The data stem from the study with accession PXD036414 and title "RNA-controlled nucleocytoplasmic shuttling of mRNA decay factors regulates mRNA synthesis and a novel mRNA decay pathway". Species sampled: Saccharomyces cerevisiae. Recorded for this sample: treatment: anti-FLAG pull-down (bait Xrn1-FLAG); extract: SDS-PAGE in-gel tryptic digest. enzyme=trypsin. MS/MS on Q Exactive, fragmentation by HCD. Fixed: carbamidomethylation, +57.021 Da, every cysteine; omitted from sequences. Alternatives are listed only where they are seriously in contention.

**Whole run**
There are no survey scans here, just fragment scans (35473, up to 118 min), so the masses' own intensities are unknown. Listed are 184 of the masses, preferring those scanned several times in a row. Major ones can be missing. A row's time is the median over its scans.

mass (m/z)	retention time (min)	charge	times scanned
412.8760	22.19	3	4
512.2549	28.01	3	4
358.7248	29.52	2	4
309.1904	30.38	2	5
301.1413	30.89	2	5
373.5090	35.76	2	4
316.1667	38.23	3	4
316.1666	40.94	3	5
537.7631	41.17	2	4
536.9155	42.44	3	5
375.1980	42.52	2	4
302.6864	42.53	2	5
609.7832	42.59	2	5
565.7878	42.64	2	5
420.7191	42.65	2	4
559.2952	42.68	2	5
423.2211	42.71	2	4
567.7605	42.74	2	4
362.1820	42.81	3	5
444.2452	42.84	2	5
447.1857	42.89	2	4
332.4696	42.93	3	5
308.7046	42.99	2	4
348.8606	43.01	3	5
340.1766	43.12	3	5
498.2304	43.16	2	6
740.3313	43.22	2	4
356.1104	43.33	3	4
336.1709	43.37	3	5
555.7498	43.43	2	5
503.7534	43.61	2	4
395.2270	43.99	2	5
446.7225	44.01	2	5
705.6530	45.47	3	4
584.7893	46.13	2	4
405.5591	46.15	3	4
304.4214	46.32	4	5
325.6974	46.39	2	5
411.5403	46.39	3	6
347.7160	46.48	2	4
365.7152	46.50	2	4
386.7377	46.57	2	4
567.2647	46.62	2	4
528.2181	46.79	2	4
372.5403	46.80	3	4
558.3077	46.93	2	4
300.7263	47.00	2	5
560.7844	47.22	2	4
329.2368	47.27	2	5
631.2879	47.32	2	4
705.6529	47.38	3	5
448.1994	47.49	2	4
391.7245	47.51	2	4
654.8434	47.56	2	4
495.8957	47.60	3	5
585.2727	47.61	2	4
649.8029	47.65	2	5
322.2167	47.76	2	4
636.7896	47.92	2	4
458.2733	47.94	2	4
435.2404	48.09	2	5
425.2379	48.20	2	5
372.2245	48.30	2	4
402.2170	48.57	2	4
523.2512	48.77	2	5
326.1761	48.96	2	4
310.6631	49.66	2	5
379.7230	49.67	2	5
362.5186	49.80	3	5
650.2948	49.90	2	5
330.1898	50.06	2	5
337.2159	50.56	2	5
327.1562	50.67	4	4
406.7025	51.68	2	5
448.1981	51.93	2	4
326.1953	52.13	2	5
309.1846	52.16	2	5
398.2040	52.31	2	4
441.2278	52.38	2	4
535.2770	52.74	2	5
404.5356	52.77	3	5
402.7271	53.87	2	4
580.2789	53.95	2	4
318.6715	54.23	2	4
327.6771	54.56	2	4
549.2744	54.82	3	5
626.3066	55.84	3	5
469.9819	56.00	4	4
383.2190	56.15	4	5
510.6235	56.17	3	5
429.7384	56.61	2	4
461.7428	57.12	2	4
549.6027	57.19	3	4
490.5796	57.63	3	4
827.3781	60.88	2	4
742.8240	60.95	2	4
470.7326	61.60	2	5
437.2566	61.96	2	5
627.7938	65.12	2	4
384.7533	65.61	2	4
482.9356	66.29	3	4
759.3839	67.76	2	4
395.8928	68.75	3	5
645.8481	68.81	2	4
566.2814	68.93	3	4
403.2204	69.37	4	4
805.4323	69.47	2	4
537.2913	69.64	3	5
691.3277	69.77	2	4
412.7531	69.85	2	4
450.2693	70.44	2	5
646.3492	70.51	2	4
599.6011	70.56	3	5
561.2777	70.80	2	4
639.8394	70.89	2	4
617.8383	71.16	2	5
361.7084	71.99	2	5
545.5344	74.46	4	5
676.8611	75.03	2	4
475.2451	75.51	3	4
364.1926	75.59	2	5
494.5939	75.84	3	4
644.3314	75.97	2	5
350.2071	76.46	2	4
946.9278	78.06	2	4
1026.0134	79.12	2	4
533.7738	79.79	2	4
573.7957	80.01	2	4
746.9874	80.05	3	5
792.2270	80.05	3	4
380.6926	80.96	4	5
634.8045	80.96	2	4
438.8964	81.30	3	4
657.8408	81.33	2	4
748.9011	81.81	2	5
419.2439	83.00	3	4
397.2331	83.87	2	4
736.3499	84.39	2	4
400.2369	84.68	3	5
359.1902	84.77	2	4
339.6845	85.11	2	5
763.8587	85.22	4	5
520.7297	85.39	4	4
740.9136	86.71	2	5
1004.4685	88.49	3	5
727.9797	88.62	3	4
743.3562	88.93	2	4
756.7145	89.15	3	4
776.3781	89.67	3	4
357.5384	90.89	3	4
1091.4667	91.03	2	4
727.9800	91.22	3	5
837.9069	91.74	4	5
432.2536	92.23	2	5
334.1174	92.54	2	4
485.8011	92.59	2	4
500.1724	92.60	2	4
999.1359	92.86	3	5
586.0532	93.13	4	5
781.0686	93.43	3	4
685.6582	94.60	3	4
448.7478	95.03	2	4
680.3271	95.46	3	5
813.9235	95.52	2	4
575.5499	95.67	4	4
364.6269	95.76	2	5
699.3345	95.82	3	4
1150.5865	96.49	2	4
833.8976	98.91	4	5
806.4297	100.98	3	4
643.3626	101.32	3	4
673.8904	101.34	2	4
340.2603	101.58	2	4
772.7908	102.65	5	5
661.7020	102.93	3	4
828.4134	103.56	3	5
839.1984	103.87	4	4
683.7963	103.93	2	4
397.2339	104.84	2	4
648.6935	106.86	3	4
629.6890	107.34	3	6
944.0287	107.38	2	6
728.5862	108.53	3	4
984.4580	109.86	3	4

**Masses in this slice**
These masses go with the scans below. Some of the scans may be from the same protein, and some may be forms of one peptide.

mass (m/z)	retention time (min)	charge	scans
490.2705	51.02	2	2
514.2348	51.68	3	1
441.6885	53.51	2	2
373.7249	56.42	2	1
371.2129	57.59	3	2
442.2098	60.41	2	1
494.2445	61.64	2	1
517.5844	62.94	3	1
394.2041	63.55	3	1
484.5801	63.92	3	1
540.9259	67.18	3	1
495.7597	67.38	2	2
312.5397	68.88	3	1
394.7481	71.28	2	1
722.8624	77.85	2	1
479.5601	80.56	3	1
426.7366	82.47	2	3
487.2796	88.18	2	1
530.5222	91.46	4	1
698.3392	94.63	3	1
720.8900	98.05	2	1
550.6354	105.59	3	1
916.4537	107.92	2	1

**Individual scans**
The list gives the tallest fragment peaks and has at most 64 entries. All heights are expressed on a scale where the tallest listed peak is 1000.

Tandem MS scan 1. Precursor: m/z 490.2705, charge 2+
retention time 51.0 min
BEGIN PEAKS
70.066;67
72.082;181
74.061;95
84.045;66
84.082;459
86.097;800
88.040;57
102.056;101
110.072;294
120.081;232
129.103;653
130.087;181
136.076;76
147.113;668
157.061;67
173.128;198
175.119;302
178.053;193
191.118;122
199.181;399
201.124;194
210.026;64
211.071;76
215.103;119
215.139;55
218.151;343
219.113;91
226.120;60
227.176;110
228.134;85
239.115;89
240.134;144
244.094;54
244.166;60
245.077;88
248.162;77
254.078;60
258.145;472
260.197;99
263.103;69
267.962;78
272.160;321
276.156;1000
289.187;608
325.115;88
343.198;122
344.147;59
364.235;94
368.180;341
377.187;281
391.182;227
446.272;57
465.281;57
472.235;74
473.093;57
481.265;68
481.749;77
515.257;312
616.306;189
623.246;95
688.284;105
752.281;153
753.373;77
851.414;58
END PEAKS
Assigned peaks: 175.12 = y1; 515.26 = y4; 616.31 = y5; 377.19 = y6 2+; 227.18 = b2; 364.24 = b3; 465.28 = b4; 368.18 = y6-H2O 2+; 199.18 = a2; 481.27 = prec-H2O 2+; 70.07 = imm P; 74.06 = imm T; 84.05 = imm Q-NH3; 86.10 = imm L/I; 88.04 = imm D; 110.07 = imm H
Sequence: LLHTPQDR (highly likely)
Source protein: Protein SST2 (SST2, P11972)

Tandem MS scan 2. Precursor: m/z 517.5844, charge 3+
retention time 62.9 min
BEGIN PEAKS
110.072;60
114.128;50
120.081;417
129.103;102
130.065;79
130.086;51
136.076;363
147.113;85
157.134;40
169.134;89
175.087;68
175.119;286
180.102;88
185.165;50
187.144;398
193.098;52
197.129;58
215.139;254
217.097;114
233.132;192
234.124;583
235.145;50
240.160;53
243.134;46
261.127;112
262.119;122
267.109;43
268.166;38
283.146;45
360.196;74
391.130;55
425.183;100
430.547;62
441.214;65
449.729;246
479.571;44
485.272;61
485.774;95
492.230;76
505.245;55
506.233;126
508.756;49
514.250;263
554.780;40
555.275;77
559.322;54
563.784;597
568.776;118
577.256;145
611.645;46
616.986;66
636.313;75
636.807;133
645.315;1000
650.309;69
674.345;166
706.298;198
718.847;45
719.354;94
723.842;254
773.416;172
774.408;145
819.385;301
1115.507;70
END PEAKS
Assigned peaks: 175.12 = y1; 449.73 = y7 2+; 514.25 = y8 2+; 563.78 = y9 2+; 645.32 = y10 2+; 430.55 = y10 3+; 718.85 = y11 2+; 479.57 = y11 3+; 262.12 = b2; 425.18 = b3; 441.21 = y7-NH3 2+; 505.25 = y8-H2O 2+; 554.78 = y9-H2O 2+; 555.28 = y9-NH3 2+; 636.31 = y10-H2O 2+; 636.81 = y10-NH3 2+; 234.12 = a2; 267.11 = internal EH; 110.07 = imm H; 120.08 = imm F; 136.08 = imm Y
Sequence: NFYVEHESVRDR (almost certain)
Source protein: ATP-dependent RNA helicase DBP2 (DBP2, P24783)

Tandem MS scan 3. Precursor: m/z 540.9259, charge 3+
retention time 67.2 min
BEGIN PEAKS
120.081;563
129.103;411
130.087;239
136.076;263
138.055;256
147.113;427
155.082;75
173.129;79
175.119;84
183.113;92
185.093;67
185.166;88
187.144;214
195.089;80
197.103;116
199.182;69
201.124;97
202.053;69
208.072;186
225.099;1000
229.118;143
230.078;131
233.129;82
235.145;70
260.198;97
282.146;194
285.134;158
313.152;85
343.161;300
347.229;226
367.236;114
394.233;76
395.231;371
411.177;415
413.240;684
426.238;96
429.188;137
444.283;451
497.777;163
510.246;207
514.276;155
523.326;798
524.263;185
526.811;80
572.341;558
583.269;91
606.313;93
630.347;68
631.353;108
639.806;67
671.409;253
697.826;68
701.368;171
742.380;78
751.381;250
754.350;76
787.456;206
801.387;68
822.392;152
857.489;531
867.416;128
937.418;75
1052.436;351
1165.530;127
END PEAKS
Assigned peaks: 147.11 = y1; 606.31 = y5; 822.39 = y7; 937.42 = y8; 1052.44 = y9; 1165.53 = y10; 583.27 = y10 2+; 639.81 = y11 2+; 754.35 = y13 2+; 343.16 = b3; 129.10 = y1-H2O; 130.09 = y1-NH3
Sequence: INDLIDDSEEDSKK (highly likely)
Source protein: Elongator complex protein 2 (ELP2, P42935)

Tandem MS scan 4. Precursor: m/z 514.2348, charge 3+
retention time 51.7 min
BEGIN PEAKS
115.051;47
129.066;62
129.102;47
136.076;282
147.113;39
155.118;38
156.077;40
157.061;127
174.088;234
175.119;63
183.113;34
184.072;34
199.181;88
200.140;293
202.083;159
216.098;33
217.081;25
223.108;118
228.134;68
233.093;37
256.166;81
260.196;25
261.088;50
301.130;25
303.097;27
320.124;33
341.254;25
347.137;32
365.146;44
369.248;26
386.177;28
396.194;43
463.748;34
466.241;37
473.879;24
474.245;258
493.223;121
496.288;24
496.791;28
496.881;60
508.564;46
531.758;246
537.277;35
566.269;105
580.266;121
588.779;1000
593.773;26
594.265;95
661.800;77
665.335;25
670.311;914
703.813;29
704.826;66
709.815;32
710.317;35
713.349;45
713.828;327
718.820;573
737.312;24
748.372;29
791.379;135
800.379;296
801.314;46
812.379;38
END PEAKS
Assigned peaks: 175.12 = y1; 566.27 = y5; 791.38 = y7; 396.19 = y7 2+; 474.25 = y8 2+; 531.76 = y9 2+; 588.78 = y10 2+; 670.31 = y11 2+; 713.83 = y12 2+; 202.08 = b2; 365.15 = b3; 580.27 = y10-NH3 2+; 661.80 = y11-NH3 2+; 704.83 = y12-H2O 2+; 184.07 = b2-H2O; 347.14 = b3-H2O; 174.09 = a2; 508.56 = prec-NH3 3+; 115.05 = internal GG; 386.18 = internal NDR; 136.08 = imm Y
Sequence: NSYNDRPQGGNYR (almost certain)
Source protein: ATP-dependent RNA helicase DBP2 (DBP2, P24783)

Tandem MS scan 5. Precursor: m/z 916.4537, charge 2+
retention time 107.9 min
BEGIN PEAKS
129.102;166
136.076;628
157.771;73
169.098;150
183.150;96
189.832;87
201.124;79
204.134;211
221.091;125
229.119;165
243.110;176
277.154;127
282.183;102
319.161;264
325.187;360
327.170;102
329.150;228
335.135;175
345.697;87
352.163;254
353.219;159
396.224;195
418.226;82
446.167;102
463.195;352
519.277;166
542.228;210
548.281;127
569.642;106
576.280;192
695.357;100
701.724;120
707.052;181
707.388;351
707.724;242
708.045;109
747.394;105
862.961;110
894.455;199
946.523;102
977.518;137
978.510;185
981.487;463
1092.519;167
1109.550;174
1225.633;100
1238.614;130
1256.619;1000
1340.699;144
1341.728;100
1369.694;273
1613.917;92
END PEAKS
Assigned peaks: 204.13 = y2; 319.16 = y3; 418.23 = y4; 519.28 = y5; 747.39 = y7; 894.46 = y8; 981.49 = y9; 1109.55 = y10; 1256.62 = y11; 1369.69 = y12; 221.09 = b2; 335.14 = b3; 463.20 = b4; 576.28 = b5; 129.10 = y1-H2O; 1092.52 = y10-NH3; 1238.61 = y11-H2O; 446.17 = b4-NH3; 548.28 = a5; 201.12 = internal TV; 229.12 = internal LD; 243.11 = internal NQ; 136.08 = imm Y
Sequence: YGNQIFQSFLDTVDGK (highly likely)
Source protein: Origin recognition complex subunit 3 (ORC3, P54790)

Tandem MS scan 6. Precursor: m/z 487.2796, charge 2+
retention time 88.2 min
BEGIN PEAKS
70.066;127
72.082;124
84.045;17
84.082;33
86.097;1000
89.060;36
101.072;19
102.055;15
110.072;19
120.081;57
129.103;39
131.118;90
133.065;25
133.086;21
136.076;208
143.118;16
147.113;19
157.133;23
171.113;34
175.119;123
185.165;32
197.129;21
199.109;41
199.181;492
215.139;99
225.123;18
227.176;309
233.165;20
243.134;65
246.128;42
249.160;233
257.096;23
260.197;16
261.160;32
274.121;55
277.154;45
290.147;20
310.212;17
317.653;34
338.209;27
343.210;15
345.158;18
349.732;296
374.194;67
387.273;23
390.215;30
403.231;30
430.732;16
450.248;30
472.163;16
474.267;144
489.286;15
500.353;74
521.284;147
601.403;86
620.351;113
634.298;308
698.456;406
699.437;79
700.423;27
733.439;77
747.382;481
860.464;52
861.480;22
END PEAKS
Assigned peaks: 175.12 = y1; 290.15 = y2; 403.23 = y3; 474.27 = y4; 634.30 = y5; 317.65 = y5 2+; 747.38 = y6; 374.19 = y6 2+; 860.46 = y7; 430.73 = y7 2+; 227.18 = b2; 199.18 = a2; 246.13 = internal LC-CO; 274.12 = internal LC; 345.16 = internal LCA; 86.10 = imm L/I
Sequence: LLLCALDR (almost certain)
Source protein: DNA-directed RNA polymerase II subunit RPB2 (RPB2, P08518)

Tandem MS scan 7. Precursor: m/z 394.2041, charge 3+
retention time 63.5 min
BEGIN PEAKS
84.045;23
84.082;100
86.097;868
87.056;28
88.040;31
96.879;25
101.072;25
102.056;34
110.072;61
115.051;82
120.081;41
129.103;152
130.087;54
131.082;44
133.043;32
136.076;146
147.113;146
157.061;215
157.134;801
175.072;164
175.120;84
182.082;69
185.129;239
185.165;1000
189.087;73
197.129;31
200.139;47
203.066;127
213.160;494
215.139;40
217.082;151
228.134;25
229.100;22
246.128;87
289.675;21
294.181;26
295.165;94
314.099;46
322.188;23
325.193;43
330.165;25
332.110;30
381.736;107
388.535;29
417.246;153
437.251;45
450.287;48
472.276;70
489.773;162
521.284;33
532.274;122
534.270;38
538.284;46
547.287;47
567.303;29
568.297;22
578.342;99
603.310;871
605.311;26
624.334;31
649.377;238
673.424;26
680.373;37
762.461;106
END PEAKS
Assigned peaks: 147.11 = y1; 450.29 = y3; 578.34 = y4; 289.68 = y4 2+; 649.38 = y5; 325.19 = y5 2+; 762.46 = y6; 381.74 = y6 2+; 489.77 = y8 2+; 547.29 = y9 2+; 203.07 = b2; 129.10 = y1-H2O; 130.09 = y1-NH3; 437.25 = y7-H2O 2+; 538.28 = y9-H2O 2+; 175.07 = a2; 314.10 = internal DSE-H2O; 330.17 = internal SEI; 332.11 = internal DSE; 84.05 = imm E-H2O; 84.08 = imm K-NH3; 86.10 = imm L/I; 88.04 = imm D; 101.07 = imm Q; 102.06 = imm E; 120.08 = imm F
Sequence: SDSEIAQFRK (almost certain)
Source protein: ATP-dependent RNA helicase DBP2 (DBP2, P24783)

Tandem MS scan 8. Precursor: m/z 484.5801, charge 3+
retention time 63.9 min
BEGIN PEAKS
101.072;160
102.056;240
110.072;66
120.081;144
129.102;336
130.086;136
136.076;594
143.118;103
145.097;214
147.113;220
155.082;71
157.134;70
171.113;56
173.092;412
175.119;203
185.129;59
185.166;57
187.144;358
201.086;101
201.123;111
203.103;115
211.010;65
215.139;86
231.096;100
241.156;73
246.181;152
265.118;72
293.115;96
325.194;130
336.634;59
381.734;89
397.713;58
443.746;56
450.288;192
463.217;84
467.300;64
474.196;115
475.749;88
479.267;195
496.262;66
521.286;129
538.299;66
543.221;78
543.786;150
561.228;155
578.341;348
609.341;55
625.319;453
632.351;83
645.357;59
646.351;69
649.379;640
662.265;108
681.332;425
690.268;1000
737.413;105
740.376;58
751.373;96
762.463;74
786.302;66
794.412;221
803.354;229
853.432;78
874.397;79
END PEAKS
Against scan 7, this peptide measures about 271.13 Da heavier. The peaks in common include that scan's y1, y3, y4, y5, y5 2+, y6 and y6 2+. Moved by the same mass: scan 7's b2 to 474.20 (b4 here).
Assigned peaks: 147.11 = y1; 450.29 = y3; 578.34 = y4; 649.38 = y5; 325.19 = y5 2+; 762.46 = y6; 381.73 = y6 2+; 474.20 = b4; 561.23 = b5; 690.27 = b6; 803.35 = b7; 874.40 = b8; 129.10 = y1-H2O; 130.09 = y1-NH3; 632.35 = y5-NH3; 543.22 = b5-H2O; 336.63 = b6-H2O 2+; 101.07 = imm Q; 102.06 = imm E; 120.08 = imm F
Sequence: DRSDSEIAQFRK (almost certain)
Source protein: ATP-dependent RNA helicase DBP2 (DBP2, P24783)

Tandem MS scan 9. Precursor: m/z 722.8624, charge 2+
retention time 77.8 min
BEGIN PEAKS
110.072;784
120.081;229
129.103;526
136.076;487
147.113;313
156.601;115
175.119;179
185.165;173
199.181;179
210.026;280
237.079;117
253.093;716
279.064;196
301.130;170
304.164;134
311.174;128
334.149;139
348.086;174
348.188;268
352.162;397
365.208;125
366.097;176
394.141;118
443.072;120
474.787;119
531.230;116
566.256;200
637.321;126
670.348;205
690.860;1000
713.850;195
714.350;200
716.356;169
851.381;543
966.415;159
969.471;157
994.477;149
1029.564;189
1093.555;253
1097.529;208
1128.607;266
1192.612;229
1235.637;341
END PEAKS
Assigned peaks: 147.11 = y1; 348.19 = y4; 1093.56 = y11; 253.09 = b2; 352.16 = b3; 566.26 = b5; 1097.53 = b10; 129.10 = y1-H2O; 1029.56 = y11-CH4SO; 334.15 = b3-H2O; 690.86 = prec-CH4SO 2+; 713.85 = prec-H2O 2+; 714.35 = prec-NH3 2+; 110.07 = imm H
Sequence: HDVVDM[+15.9949]ITGIGGSK (highly likely)
Source protein: Glycine dehydrogenase (decarboxylating), mitochondrial (GCV2, P49095)

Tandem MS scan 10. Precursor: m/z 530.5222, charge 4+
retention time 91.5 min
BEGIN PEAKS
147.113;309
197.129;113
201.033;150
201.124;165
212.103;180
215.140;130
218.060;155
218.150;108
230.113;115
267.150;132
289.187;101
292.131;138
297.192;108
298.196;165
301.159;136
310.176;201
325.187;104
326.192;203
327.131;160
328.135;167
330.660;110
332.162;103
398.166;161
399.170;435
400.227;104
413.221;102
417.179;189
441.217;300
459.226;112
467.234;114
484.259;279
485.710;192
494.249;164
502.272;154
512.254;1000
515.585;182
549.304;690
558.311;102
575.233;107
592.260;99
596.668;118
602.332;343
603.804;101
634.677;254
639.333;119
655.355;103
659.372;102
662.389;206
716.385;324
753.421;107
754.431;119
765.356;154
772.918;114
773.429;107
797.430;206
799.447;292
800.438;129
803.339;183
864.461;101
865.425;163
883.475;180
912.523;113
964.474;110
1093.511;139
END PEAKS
Assigned peaks: 147.11 = y1; 218.15 = y2; 289.19 = y3; 549.30 = y5; 662.39 = y6; 799.45 = y7; 400.23 = y7 2+; 267.15 = y7 3+; 912.52 = y8; 602.33 = y10 2+; 716.39 = y12 2+; 772.92 = y13 2+; 558.31 = y14 3+; 634.68 = y16 3+; 218.06 = b2; 575.23 = b5; 803.34 = b7; 201.12 = y2-NH3; 332.16 = internal PYA
Sequence: GCDNKIDIYQIHIPYAAK (almost certain)
Source protein: DNA-directed RNA polymerase II subunit RPB2 (RPB2, P08518)

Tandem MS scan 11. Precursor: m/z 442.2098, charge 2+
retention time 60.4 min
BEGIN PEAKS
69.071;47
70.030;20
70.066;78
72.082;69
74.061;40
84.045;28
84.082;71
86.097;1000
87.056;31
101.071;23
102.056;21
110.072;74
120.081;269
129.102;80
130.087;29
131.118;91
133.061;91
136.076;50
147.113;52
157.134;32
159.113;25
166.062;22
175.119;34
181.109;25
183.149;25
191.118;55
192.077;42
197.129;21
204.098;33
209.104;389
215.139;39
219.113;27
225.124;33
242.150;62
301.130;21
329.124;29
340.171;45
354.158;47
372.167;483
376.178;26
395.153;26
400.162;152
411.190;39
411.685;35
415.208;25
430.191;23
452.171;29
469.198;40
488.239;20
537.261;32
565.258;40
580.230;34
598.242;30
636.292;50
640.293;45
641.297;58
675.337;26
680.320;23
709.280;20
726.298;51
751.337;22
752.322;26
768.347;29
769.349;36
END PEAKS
Assigned peaks: no ion series assigned
Sequence: unidentified

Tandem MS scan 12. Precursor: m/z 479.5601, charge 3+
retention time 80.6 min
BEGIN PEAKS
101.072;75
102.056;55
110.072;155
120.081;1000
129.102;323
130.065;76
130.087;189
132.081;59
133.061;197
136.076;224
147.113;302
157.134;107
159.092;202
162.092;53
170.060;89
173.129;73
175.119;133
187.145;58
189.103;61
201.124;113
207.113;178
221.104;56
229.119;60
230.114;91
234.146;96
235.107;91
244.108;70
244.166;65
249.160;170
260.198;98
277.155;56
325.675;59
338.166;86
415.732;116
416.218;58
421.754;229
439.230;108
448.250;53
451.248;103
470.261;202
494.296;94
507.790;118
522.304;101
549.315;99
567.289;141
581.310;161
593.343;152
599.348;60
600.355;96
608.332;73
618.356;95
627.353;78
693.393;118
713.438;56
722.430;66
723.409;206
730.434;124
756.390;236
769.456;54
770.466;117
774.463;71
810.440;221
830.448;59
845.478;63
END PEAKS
Assigned peaks: 147.11 = y1; 260.20 = y2; 494.30 = y4; 693.39 = y7; 830.45 = y8; 415.73 = y8 2+; 451.25 = y9 2+; 507.79 = y10 2+; 581.31 = y11 2+; 129.10 = y1-H2O; 130.09 = y1-NH3; 618.36 = y6-H2O; 230.11 = internal AAS; 110.07 = imm H; 120.08 = imm F
Sequence: DCM[+15.9949]IAHGAASFLK (almost certain)
Source protein: DNA-directed RNA polymerase II subunit RPB2 (RPB2, P08518)

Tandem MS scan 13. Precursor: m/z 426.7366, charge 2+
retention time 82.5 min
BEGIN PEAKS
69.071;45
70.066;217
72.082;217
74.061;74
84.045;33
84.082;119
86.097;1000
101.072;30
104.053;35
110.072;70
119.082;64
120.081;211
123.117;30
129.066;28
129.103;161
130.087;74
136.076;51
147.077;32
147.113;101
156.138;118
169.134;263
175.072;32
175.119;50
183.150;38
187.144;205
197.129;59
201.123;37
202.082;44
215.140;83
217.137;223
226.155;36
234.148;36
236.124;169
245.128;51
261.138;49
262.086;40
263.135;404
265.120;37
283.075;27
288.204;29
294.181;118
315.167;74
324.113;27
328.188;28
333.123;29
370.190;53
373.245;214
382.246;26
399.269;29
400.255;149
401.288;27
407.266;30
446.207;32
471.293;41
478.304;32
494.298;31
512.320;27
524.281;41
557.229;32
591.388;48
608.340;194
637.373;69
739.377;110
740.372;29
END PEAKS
Assigned peaks: 147.11 = y1; 294.18 = y2; 407.27 = y3; 608.34 = y5; 739.38 = y6; 370.19 = y6 2+; 446.21 = b4; 129.10 = y1-H2O; 130.09 = y1-NH3; 217.14 = a2; 315.17 = internal SNL; 333.12 = internal MSN; 84.08 = imm K-NH3; 86.10 = imm L/I; 104.05 = imm M; 120.08 = imm F
Sequence: IMSNLFK (about even); else TCIAIFK (less likely)

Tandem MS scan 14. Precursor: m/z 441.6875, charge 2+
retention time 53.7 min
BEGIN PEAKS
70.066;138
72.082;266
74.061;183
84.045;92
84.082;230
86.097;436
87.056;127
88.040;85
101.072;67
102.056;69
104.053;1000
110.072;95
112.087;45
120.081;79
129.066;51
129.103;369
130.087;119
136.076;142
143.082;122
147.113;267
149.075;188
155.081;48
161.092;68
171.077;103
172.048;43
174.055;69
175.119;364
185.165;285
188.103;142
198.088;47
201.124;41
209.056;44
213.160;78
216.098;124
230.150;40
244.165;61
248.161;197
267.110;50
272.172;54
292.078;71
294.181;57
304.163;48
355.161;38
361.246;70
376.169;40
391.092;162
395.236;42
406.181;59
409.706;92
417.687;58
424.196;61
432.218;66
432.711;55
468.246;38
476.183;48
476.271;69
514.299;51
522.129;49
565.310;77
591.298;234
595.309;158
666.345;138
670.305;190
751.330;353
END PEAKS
Assigned peaks: 147.11 = y1; 248.16 = y2; 361.25 = y3; 476.27 = y4; 591.30 = y5; 751.33 = y6; 376.17 = y6 2+; 292.08 = b2; 522.13 = b4; 129.10 = y1-H2O; 130.09 = y1-NH3; 230.15 = y2-H2O; 391.09 = internal CDD; 74.06 = imm T; 84.08 = imm K-NH3; 86.10 = imm L/I; 88.04 = imm D; 104.05 = imm M
Sequence: MCDDITK (almost certain)
Source protein: ATP-dependent RNA helicase DBP2 (DBP2, P24783)

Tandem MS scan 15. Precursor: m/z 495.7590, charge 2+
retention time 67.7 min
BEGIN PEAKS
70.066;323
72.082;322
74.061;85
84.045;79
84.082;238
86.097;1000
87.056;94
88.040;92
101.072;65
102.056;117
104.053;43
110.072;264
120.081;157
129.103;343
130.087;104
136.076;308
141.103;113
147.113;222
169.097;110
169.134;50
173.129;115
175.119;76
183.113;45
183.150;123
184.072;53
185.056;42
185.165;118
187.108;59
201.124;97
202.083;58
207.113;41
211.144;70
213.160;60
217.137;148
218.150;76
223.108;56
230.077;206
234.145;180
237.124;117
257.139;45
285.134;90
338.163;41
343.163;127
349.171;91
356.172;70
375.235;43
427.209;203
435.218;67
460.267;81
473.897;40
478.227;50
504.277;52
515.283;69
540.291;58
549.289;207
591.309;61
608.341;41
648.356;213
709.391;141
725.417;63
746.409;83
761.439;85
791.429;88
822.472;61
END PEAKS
Assigned peaks: 147.11 = y1; 234.15 = y2; 349.17 = y3; 549.29 = y5; 648.36 = y6; 761.44 = y7; 230.08 = b2; 343.16 = b3; 129.10 = y1-H2O; 130.09 = y1-NH3; 87.06 = a1; 202.08 = a2; 72.08 = imm V; 84.08 = imm K-NH3; 86.10 = imm L/I; 88.04 = imm D
Sequence: NDLVSIDSK (almost certain)
Source protein: Nucleus-vacuole junction protein 2 (NVJ2, Q06833)

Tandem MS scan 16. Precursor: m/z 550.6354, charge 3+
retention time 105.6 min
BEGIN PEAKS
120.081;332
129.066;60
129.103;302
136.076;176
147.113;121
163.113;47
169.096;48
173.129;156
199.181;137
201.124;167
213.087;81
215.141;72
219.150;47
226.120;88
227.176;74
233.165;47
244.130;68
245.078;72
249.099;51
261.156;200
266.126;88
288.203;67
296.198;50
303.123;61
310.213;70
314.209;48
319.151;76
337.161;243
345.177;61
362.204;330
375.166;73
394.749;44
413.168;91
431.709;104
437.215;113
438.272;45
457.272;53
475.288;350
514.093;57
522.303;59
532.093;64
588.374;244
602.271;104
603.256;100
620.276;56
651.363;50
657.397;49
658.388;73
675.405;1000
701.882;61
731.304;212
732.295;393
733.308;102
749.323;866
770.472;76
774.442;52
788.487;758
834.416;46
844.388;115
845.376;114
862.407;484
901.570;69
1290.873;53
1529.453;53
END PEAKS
Assigned peaks: 147.11 = y1; 261.16 = y2; 362.20 = y3; 475.29 = y4; 588.37 = y5; 675.41 = y6; 788.49 = y7; 394.75 = y7 2+; 901.57 = y8; 266.13 = b2; 337.16 = b3; 620.28 = b6; 749.32 = b7; 375.17 = b7 2+; 862.41 = b8; 431.71 = b8 2+; 129.10 = y1-H2O; 244.13 = y2-NH3; 345.18 = y3-NH3; 457.27 = y4-H2O; 657.40 = y6-H2O; 770.47 = y7-H2O; 249.10 = b2-NH3; 319.15 = b3-H2O; 602.27 = b6-H2O; 603.26 = b6-NH3; 731.30 = b7-H2O; 732.30 = b7-NH3; 844.39 = b8-H2O; 845.38 = b8-NH3; 834.42 = a8; 169.10 = internal AP; 173.13 = internal LS-CO; 199.18 = internal IL-CO; 201.12 = internal LS; 215.14 = internal LT; 227.18 = internal IL; 245.08 = internal DE; 296.20 = internal ILS-H2O; 314.21 = internal ILS; 413.17 = internal PADE
Sequence: QHAPADEILSLLTNK (almost certain)
Source protein: Origin recognition complex subunit 3 (ORC3, P54790)

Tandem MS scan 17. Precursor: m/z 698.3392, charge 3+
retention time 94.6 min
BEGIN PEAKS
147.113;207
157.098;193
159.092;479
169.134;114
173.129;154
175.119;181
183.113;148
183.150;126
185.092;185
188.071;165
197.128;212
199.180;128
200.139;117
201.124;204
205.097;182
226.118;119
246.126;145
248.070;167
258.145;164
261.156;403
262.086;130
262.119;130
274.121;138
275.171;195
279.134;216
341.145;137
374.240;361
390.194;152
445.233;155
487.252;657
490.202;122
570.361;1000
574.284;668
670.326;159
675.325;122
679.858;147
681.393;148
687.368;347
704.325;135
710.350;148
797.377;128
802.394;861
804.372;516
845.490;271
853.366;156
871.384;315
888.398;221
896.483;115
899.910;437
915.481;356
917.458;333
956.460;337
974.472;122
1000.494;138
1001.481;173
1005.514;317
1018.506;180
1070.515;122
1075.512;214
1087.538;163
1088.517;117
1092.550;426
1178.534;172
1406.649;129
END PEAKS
Assigned peaks: 147.11 = y1; 275.17 = y2; 390.19 = y3; 487.25 = y4; 574.28 = y5; 687.37 = y6; 802.39 = y7; 915.48 = y8; 1075.51 = y9; 675.33 = b6; 804.37 = b7; 917.46 = b8; 1018.51 = b9; 1178.53 = b10; 1406.65 = b12; 258.15 = y2-NH3; 279.13 = y5-NH3 2+; 1000.49 = b9-H2O; 341.15 = internal PDQ
Sequence: LYGHGFEITCLDISPDQK (almost certain)
Source protein: Elongator complex protein 2 (ELP2, P42935)

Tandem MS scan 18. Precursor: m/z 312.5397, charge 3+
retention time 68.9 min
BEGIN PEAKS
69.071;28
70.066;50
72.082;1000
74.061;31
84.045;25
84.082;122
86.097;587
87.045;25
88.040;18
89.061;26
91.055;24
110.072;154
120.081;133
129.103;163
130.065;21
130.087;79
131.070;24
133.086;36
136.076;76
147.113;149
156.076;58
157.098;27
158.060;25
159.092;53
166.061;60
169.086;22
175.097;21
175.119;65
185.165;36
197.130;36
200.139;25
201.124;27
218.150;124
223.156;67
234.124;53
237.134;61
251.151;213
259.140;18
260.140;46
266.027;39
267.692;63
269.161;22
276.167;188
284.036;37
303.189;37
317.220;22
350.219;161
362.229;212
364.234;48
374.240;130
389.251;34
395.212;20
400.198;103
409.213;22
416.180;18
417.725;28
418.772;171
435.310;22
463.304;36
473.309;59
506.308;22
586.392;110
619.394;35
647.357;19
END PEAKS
Assigned peaks: 147.11 = y1; 74.06 = y1 2+; 218.15 = y2; 317.22 = y3; 374.24 = y4; 473.31 = y5; 586.39 = y6; 362.23 = y7 2+; 418.77 = y8 2+; 350.22 = b3; 463.30 = b4; 619.39 = b6; 129.10 = y1-H2O; 130.09 = y1-NH3; 200.14 = y2-H2O; 201.12 = y2-NH3; 185.17 = a2; 435.31 = a4; 157.10 = internal VG; 223.16 = internal LH-CO; 251.15 = internal LH; 364.23 = internal LHI; 72.08 = imm V; 84.08 = imm K-NH3; 86.10 = imm L/I; 110.07 = imm H
Sequence: VLHIVGVAK (almost certain)
Source protein: Transaminated amino acid decarboxylase (ARO10, Q06408)

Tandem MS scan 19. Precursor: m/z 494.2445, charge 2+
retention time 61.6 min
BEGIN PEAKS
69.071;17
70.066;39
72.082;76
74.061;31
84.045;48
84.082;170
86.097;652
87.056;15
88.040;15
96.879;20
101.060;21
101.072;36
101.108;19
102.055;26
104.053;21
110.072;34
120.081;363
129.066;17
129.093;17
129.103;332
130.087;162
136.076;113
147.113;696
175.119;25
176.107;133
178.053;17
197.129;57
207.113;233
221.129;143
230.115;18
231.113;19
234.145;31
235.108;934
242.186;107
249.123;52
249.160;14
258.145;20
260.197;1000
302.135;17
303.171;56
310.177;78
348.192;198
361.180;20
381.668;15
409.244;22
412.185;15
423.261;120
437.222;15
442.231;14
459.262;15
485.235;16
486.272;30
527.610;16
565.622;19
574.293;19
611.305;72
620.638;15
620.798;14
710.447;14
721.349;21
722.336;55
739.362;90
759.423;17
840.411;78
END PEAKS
Assigned peaks: 147.11 = y1; 310.18 = y2; 409.24 = y3; 611.31 = y5; 739.36 = y6; 840.41 = y7; 249.12 = b2; 129.10 = y1-H2O; 130.09 = y1-NH3; 721.35 = y6-H2O; 722.34 = y6-NH3; 361.18 = y6-H2O 2+; 231.11 = b2-H2O; 221.13 = a2; 485.24 = prec-H2O 2+; 302.14 = internal SDV; 72.08 = imm V; 74.06 = imm T; 84.05 = imm Q-NH3; 84.08 = imm K-NH3; 88.04 = imm D; 101.07 = imm Q; 101.11 = imm K; 120.08 = imm F; 136.08 = imm Y
Sequence: FTQSDVYK (almost certain)
Source protein: Protein SST2 (SST2, P11972)

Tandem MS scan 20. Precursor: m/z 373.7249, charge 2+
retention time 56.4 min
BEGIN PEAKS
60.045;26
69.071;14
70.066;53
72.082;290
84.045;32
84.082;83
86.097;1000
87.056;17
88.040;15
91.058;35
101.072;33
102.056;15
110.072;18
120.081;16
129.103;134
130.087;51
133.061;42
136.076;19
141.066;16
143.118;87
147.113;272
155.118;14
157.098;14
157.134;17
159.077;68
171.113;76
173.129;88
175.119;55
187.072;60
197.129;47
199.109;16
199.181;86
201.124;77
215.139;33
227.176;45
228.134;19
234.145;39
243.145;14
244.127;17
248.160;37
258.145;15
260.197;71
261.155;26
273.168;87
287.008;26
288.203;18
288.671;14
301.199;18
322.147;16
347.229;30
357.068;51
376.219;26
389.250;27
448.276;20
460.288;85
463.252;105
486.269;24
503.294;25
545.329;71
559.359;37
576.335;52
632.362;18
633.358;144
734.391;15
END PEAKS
Assigned peaks: 147.11 = y1; 248.16 = y2; 376.22 = y4; 463.25 = y5; 576.34 = y6; 288.67 = y6 2+; 633.36 = y7; 171.11 = b2; 129.10 = y1-H2O; 130.09 = y1-NH3; 143.12 = a2; 173.13 = internal IS-CO; 201.12 = internal IS; 258.15 = internal GIS; 60.05 = imm S; 84.08 = imm K-NH3; 86.10 = imm L/I
Sequence: LGISGATK (almost certain)
Source protein: Elongator complex protein 2 (ELP2, P42935)

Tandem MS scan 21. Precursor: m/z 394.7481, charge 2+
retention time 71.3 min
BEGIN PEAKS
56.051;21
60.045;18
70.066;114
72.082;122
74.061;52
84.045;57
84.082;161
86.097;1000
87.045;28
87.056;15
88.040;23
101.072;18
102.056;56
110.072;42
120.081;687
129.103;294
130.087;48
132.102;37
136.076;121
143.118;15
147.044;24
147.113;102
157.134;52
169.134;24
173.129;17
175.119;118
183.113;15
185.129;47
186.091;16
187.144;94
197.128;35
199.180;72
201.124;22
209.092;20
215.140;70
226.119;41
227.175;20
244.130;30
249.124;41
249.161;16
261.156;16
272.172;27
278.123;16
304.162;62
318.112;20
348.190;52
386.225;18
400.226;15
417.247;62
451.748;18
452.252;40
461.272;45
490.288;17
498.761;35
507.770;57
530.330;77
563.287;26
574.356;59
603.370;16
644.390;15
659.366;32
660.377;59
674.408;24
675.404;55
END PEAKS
Assigned peaks: 147.11 = y1; 261.16 = y2; 348.19 = y3; 461.27 = y4; 574.36 = y5; 675.40 = y6; 215.14 = b2; 129.10 = y1-H2O; 130.09 = y1-NH3; 244.13 = y2-NH3; 197.13 = b2-H2O; 187.14 = a2; 60.05 = imm S; 74.06 = imm T; 84.08 = imm K-NH3; 86.10 = imm L/I; 87.06 = imm N
Sequence: LTLLSNK (more likely than not); else ITLLSNK (less likely)
Source protein: Elongator complex protein 2 (ELP2, P42935) (or a close relative)

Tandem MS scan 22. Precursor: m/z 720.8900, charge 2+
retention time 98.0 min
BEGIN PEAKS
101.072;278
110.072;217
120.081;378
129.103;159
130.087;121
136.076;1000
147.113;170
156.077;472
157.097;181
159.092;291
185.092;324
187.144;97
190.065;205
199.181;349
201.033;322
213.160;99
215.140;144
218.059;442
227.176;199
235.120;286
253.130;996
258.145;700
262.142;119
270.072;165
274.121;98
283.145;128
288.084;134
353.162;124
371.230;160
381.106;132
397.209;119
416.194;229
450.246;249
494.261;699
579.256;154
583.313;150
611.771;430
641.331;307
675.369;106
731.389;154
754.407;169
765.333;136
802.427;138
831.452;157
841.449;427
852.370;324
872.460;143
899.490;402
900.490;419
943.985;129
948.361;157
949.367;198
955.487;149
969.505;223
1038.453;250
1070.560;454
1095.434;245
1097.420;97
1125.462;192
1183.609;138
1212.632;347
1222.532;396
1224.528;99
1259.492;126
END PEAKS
Assigned peaks: 147.11 = y1; 397.21 = y3; 494.26 = y4; 641.33 = y5; 754.41 = y6; 841.45 = y7; 969.51 = y8; 1070.56 = y9; 258.15 = b3; 371.23 = b4; 129.10 = y1-H2O; 130.09 = y1-NH3; 583.31 = b6-NH3; 101.07 = imm Q; 120.08 = imm F; 136.08 = imm Y
Sequence: SGLLTQSIFPSYK (almost certain)
Source protein: Origin recognition complex subunit 3 (ORC3, P54790)

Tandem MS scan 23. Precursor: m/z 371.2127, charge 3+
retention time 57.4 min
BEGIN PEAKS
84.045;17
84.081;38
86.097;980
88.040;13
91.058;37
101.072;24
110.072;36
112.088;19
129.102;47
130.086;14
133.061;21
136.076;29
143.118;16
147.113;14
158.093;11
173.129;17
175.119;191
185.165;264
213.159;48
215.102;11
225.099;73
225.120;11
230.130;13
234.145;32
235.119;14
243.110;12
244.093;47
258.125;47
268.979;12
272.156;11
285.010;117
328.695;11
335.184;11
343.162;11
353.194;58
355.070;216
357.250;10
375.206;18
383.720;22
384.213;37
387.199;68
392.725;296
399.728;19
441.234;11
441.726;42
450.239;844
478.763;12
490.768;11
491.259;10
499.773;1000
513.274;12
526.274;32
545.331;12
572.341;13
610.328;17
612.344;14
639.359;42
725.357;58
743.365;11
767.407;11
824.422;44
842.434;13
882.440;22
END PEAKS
Assigned peaks: 175.12 = y1; 387.20 = y3; 272.16 = y4 2+; 328.70 = y5 2+; 392.73 = y6 2+; 450.24 = y7 2+; 499.77 = y8 2+; 213.16 = b2; 158.09 = y1-NH3; 526.27 = y4-NH3; 639.36 = y5-NH3; 383.72 = y6-H2O 2+; 384.21 = y6-NH3 2+; 882.44 = y7-NH3; 441.23 = y7-H2O 2+; 441.73 = y7-NH3 2+; 490.77 = y8-H2O 2+; 491.26 = y8-NH3 2+; 185.17 = a2; 215.10 = internal VD; 244.09 = internal DQ; 343.16 = internal VDQ; 513.27 = internal DQIR; 84.05 = imm Q-NH3; 86.10 = imm L/I; 88.04 = imm D; 101.07 = imm Q; 112.09 = imm R-NH3
Sequence: IVDQIRPDR (almost certain)
Source protein: ATP-dependent RNA helicase DBP2 (DBP2, P24783)

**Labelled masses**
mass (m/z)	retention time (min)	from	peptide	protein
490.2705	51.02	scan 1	LLHTPQDR	SST2
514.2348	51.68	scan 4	NSYNDRPQGGNYR	DBP2
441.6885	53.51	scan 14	MCDDITK	DBP2
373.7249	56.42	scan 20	LGISGATK	ELP2
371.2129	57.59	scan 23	IVDQIRPDR	DBP2
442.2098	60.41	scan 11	unknown	-
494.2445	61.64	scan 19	FTQSDVYK	SST2
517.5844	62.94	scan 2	NFYVEHESVRDR	DBP2
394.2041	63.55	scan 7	SDSEIAQFRK	DBP2
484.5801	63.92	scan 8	DRSDSEIAQFRK	DBP2
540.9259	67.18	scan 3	INDLIDDSEEDSKK	ELP2
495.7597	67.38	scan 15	NDLVSIDSK	NVJ2
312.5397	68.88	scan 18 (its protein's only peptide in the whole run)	VLHIVGVAK	ARO10 (rests on one peptide)
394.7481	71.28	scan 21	LTLLSNK (I or L uncertain)	ELP2 (or a close relative)
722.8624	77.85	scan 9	HDVVDM[+15.9949]ITGIGGSK	GCV2
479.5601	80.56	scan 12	DCM[+15.9949]IAHGAASFLK	RPB2
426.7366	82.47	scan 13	IMSNLFK (only a guess)	-
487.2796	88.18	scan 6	LLLCALDR	RPB2
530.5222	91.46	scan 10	GCDNKIDIYQIHIPYAAK	RPB2
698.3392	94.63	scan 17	LYGHGFEITCLDISPDQK	ELP2
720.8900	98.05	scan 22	SGLLTQSIFPSYK	ORC3
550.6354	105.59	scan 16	QHAPADEILSLLTNK	ORC3
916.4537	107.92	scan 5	YGNQIFQSFLDTVDGK	ORC3

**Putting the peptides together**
- Scans 1 and 19: 2 peptides of Protein SST2 (SST2, P11972). These scans cover residues 113-120 and 679-686 of its 698 residues.
- Scans 2, 4, 7, 8, 14 and 23: 6 peptides of ATP-dependent RNA helicase DBP2 (DBP2, P24783). These scans cover residues 31-43, 76-97, 284-292 and 372-378 of its 546 residues.
- Scans 3, 17, 20 and 21: 4 peptides of Elongator complex protein 2 (ELP2, P42935). These scans cover residues 237-257, 379-386 and 554-571 of its 788 residues. 1 of the peptides could also come from a close relative.
- Scans 5, 16 and 22: 3 peptides of Origin recognition complex subunit 3 (ORC3, P54790). These scans cover residues 276-291, 370-384 and 472-484 of its 616 residues.
- Scans 6, 10 and 12: 3 peptides of DNA-directed RNA polymerase II subunit RPB2 (RPB2, P08518). These scans cover residues 385-392, 1136-1148 and 1184-1201 of its 1224 residues.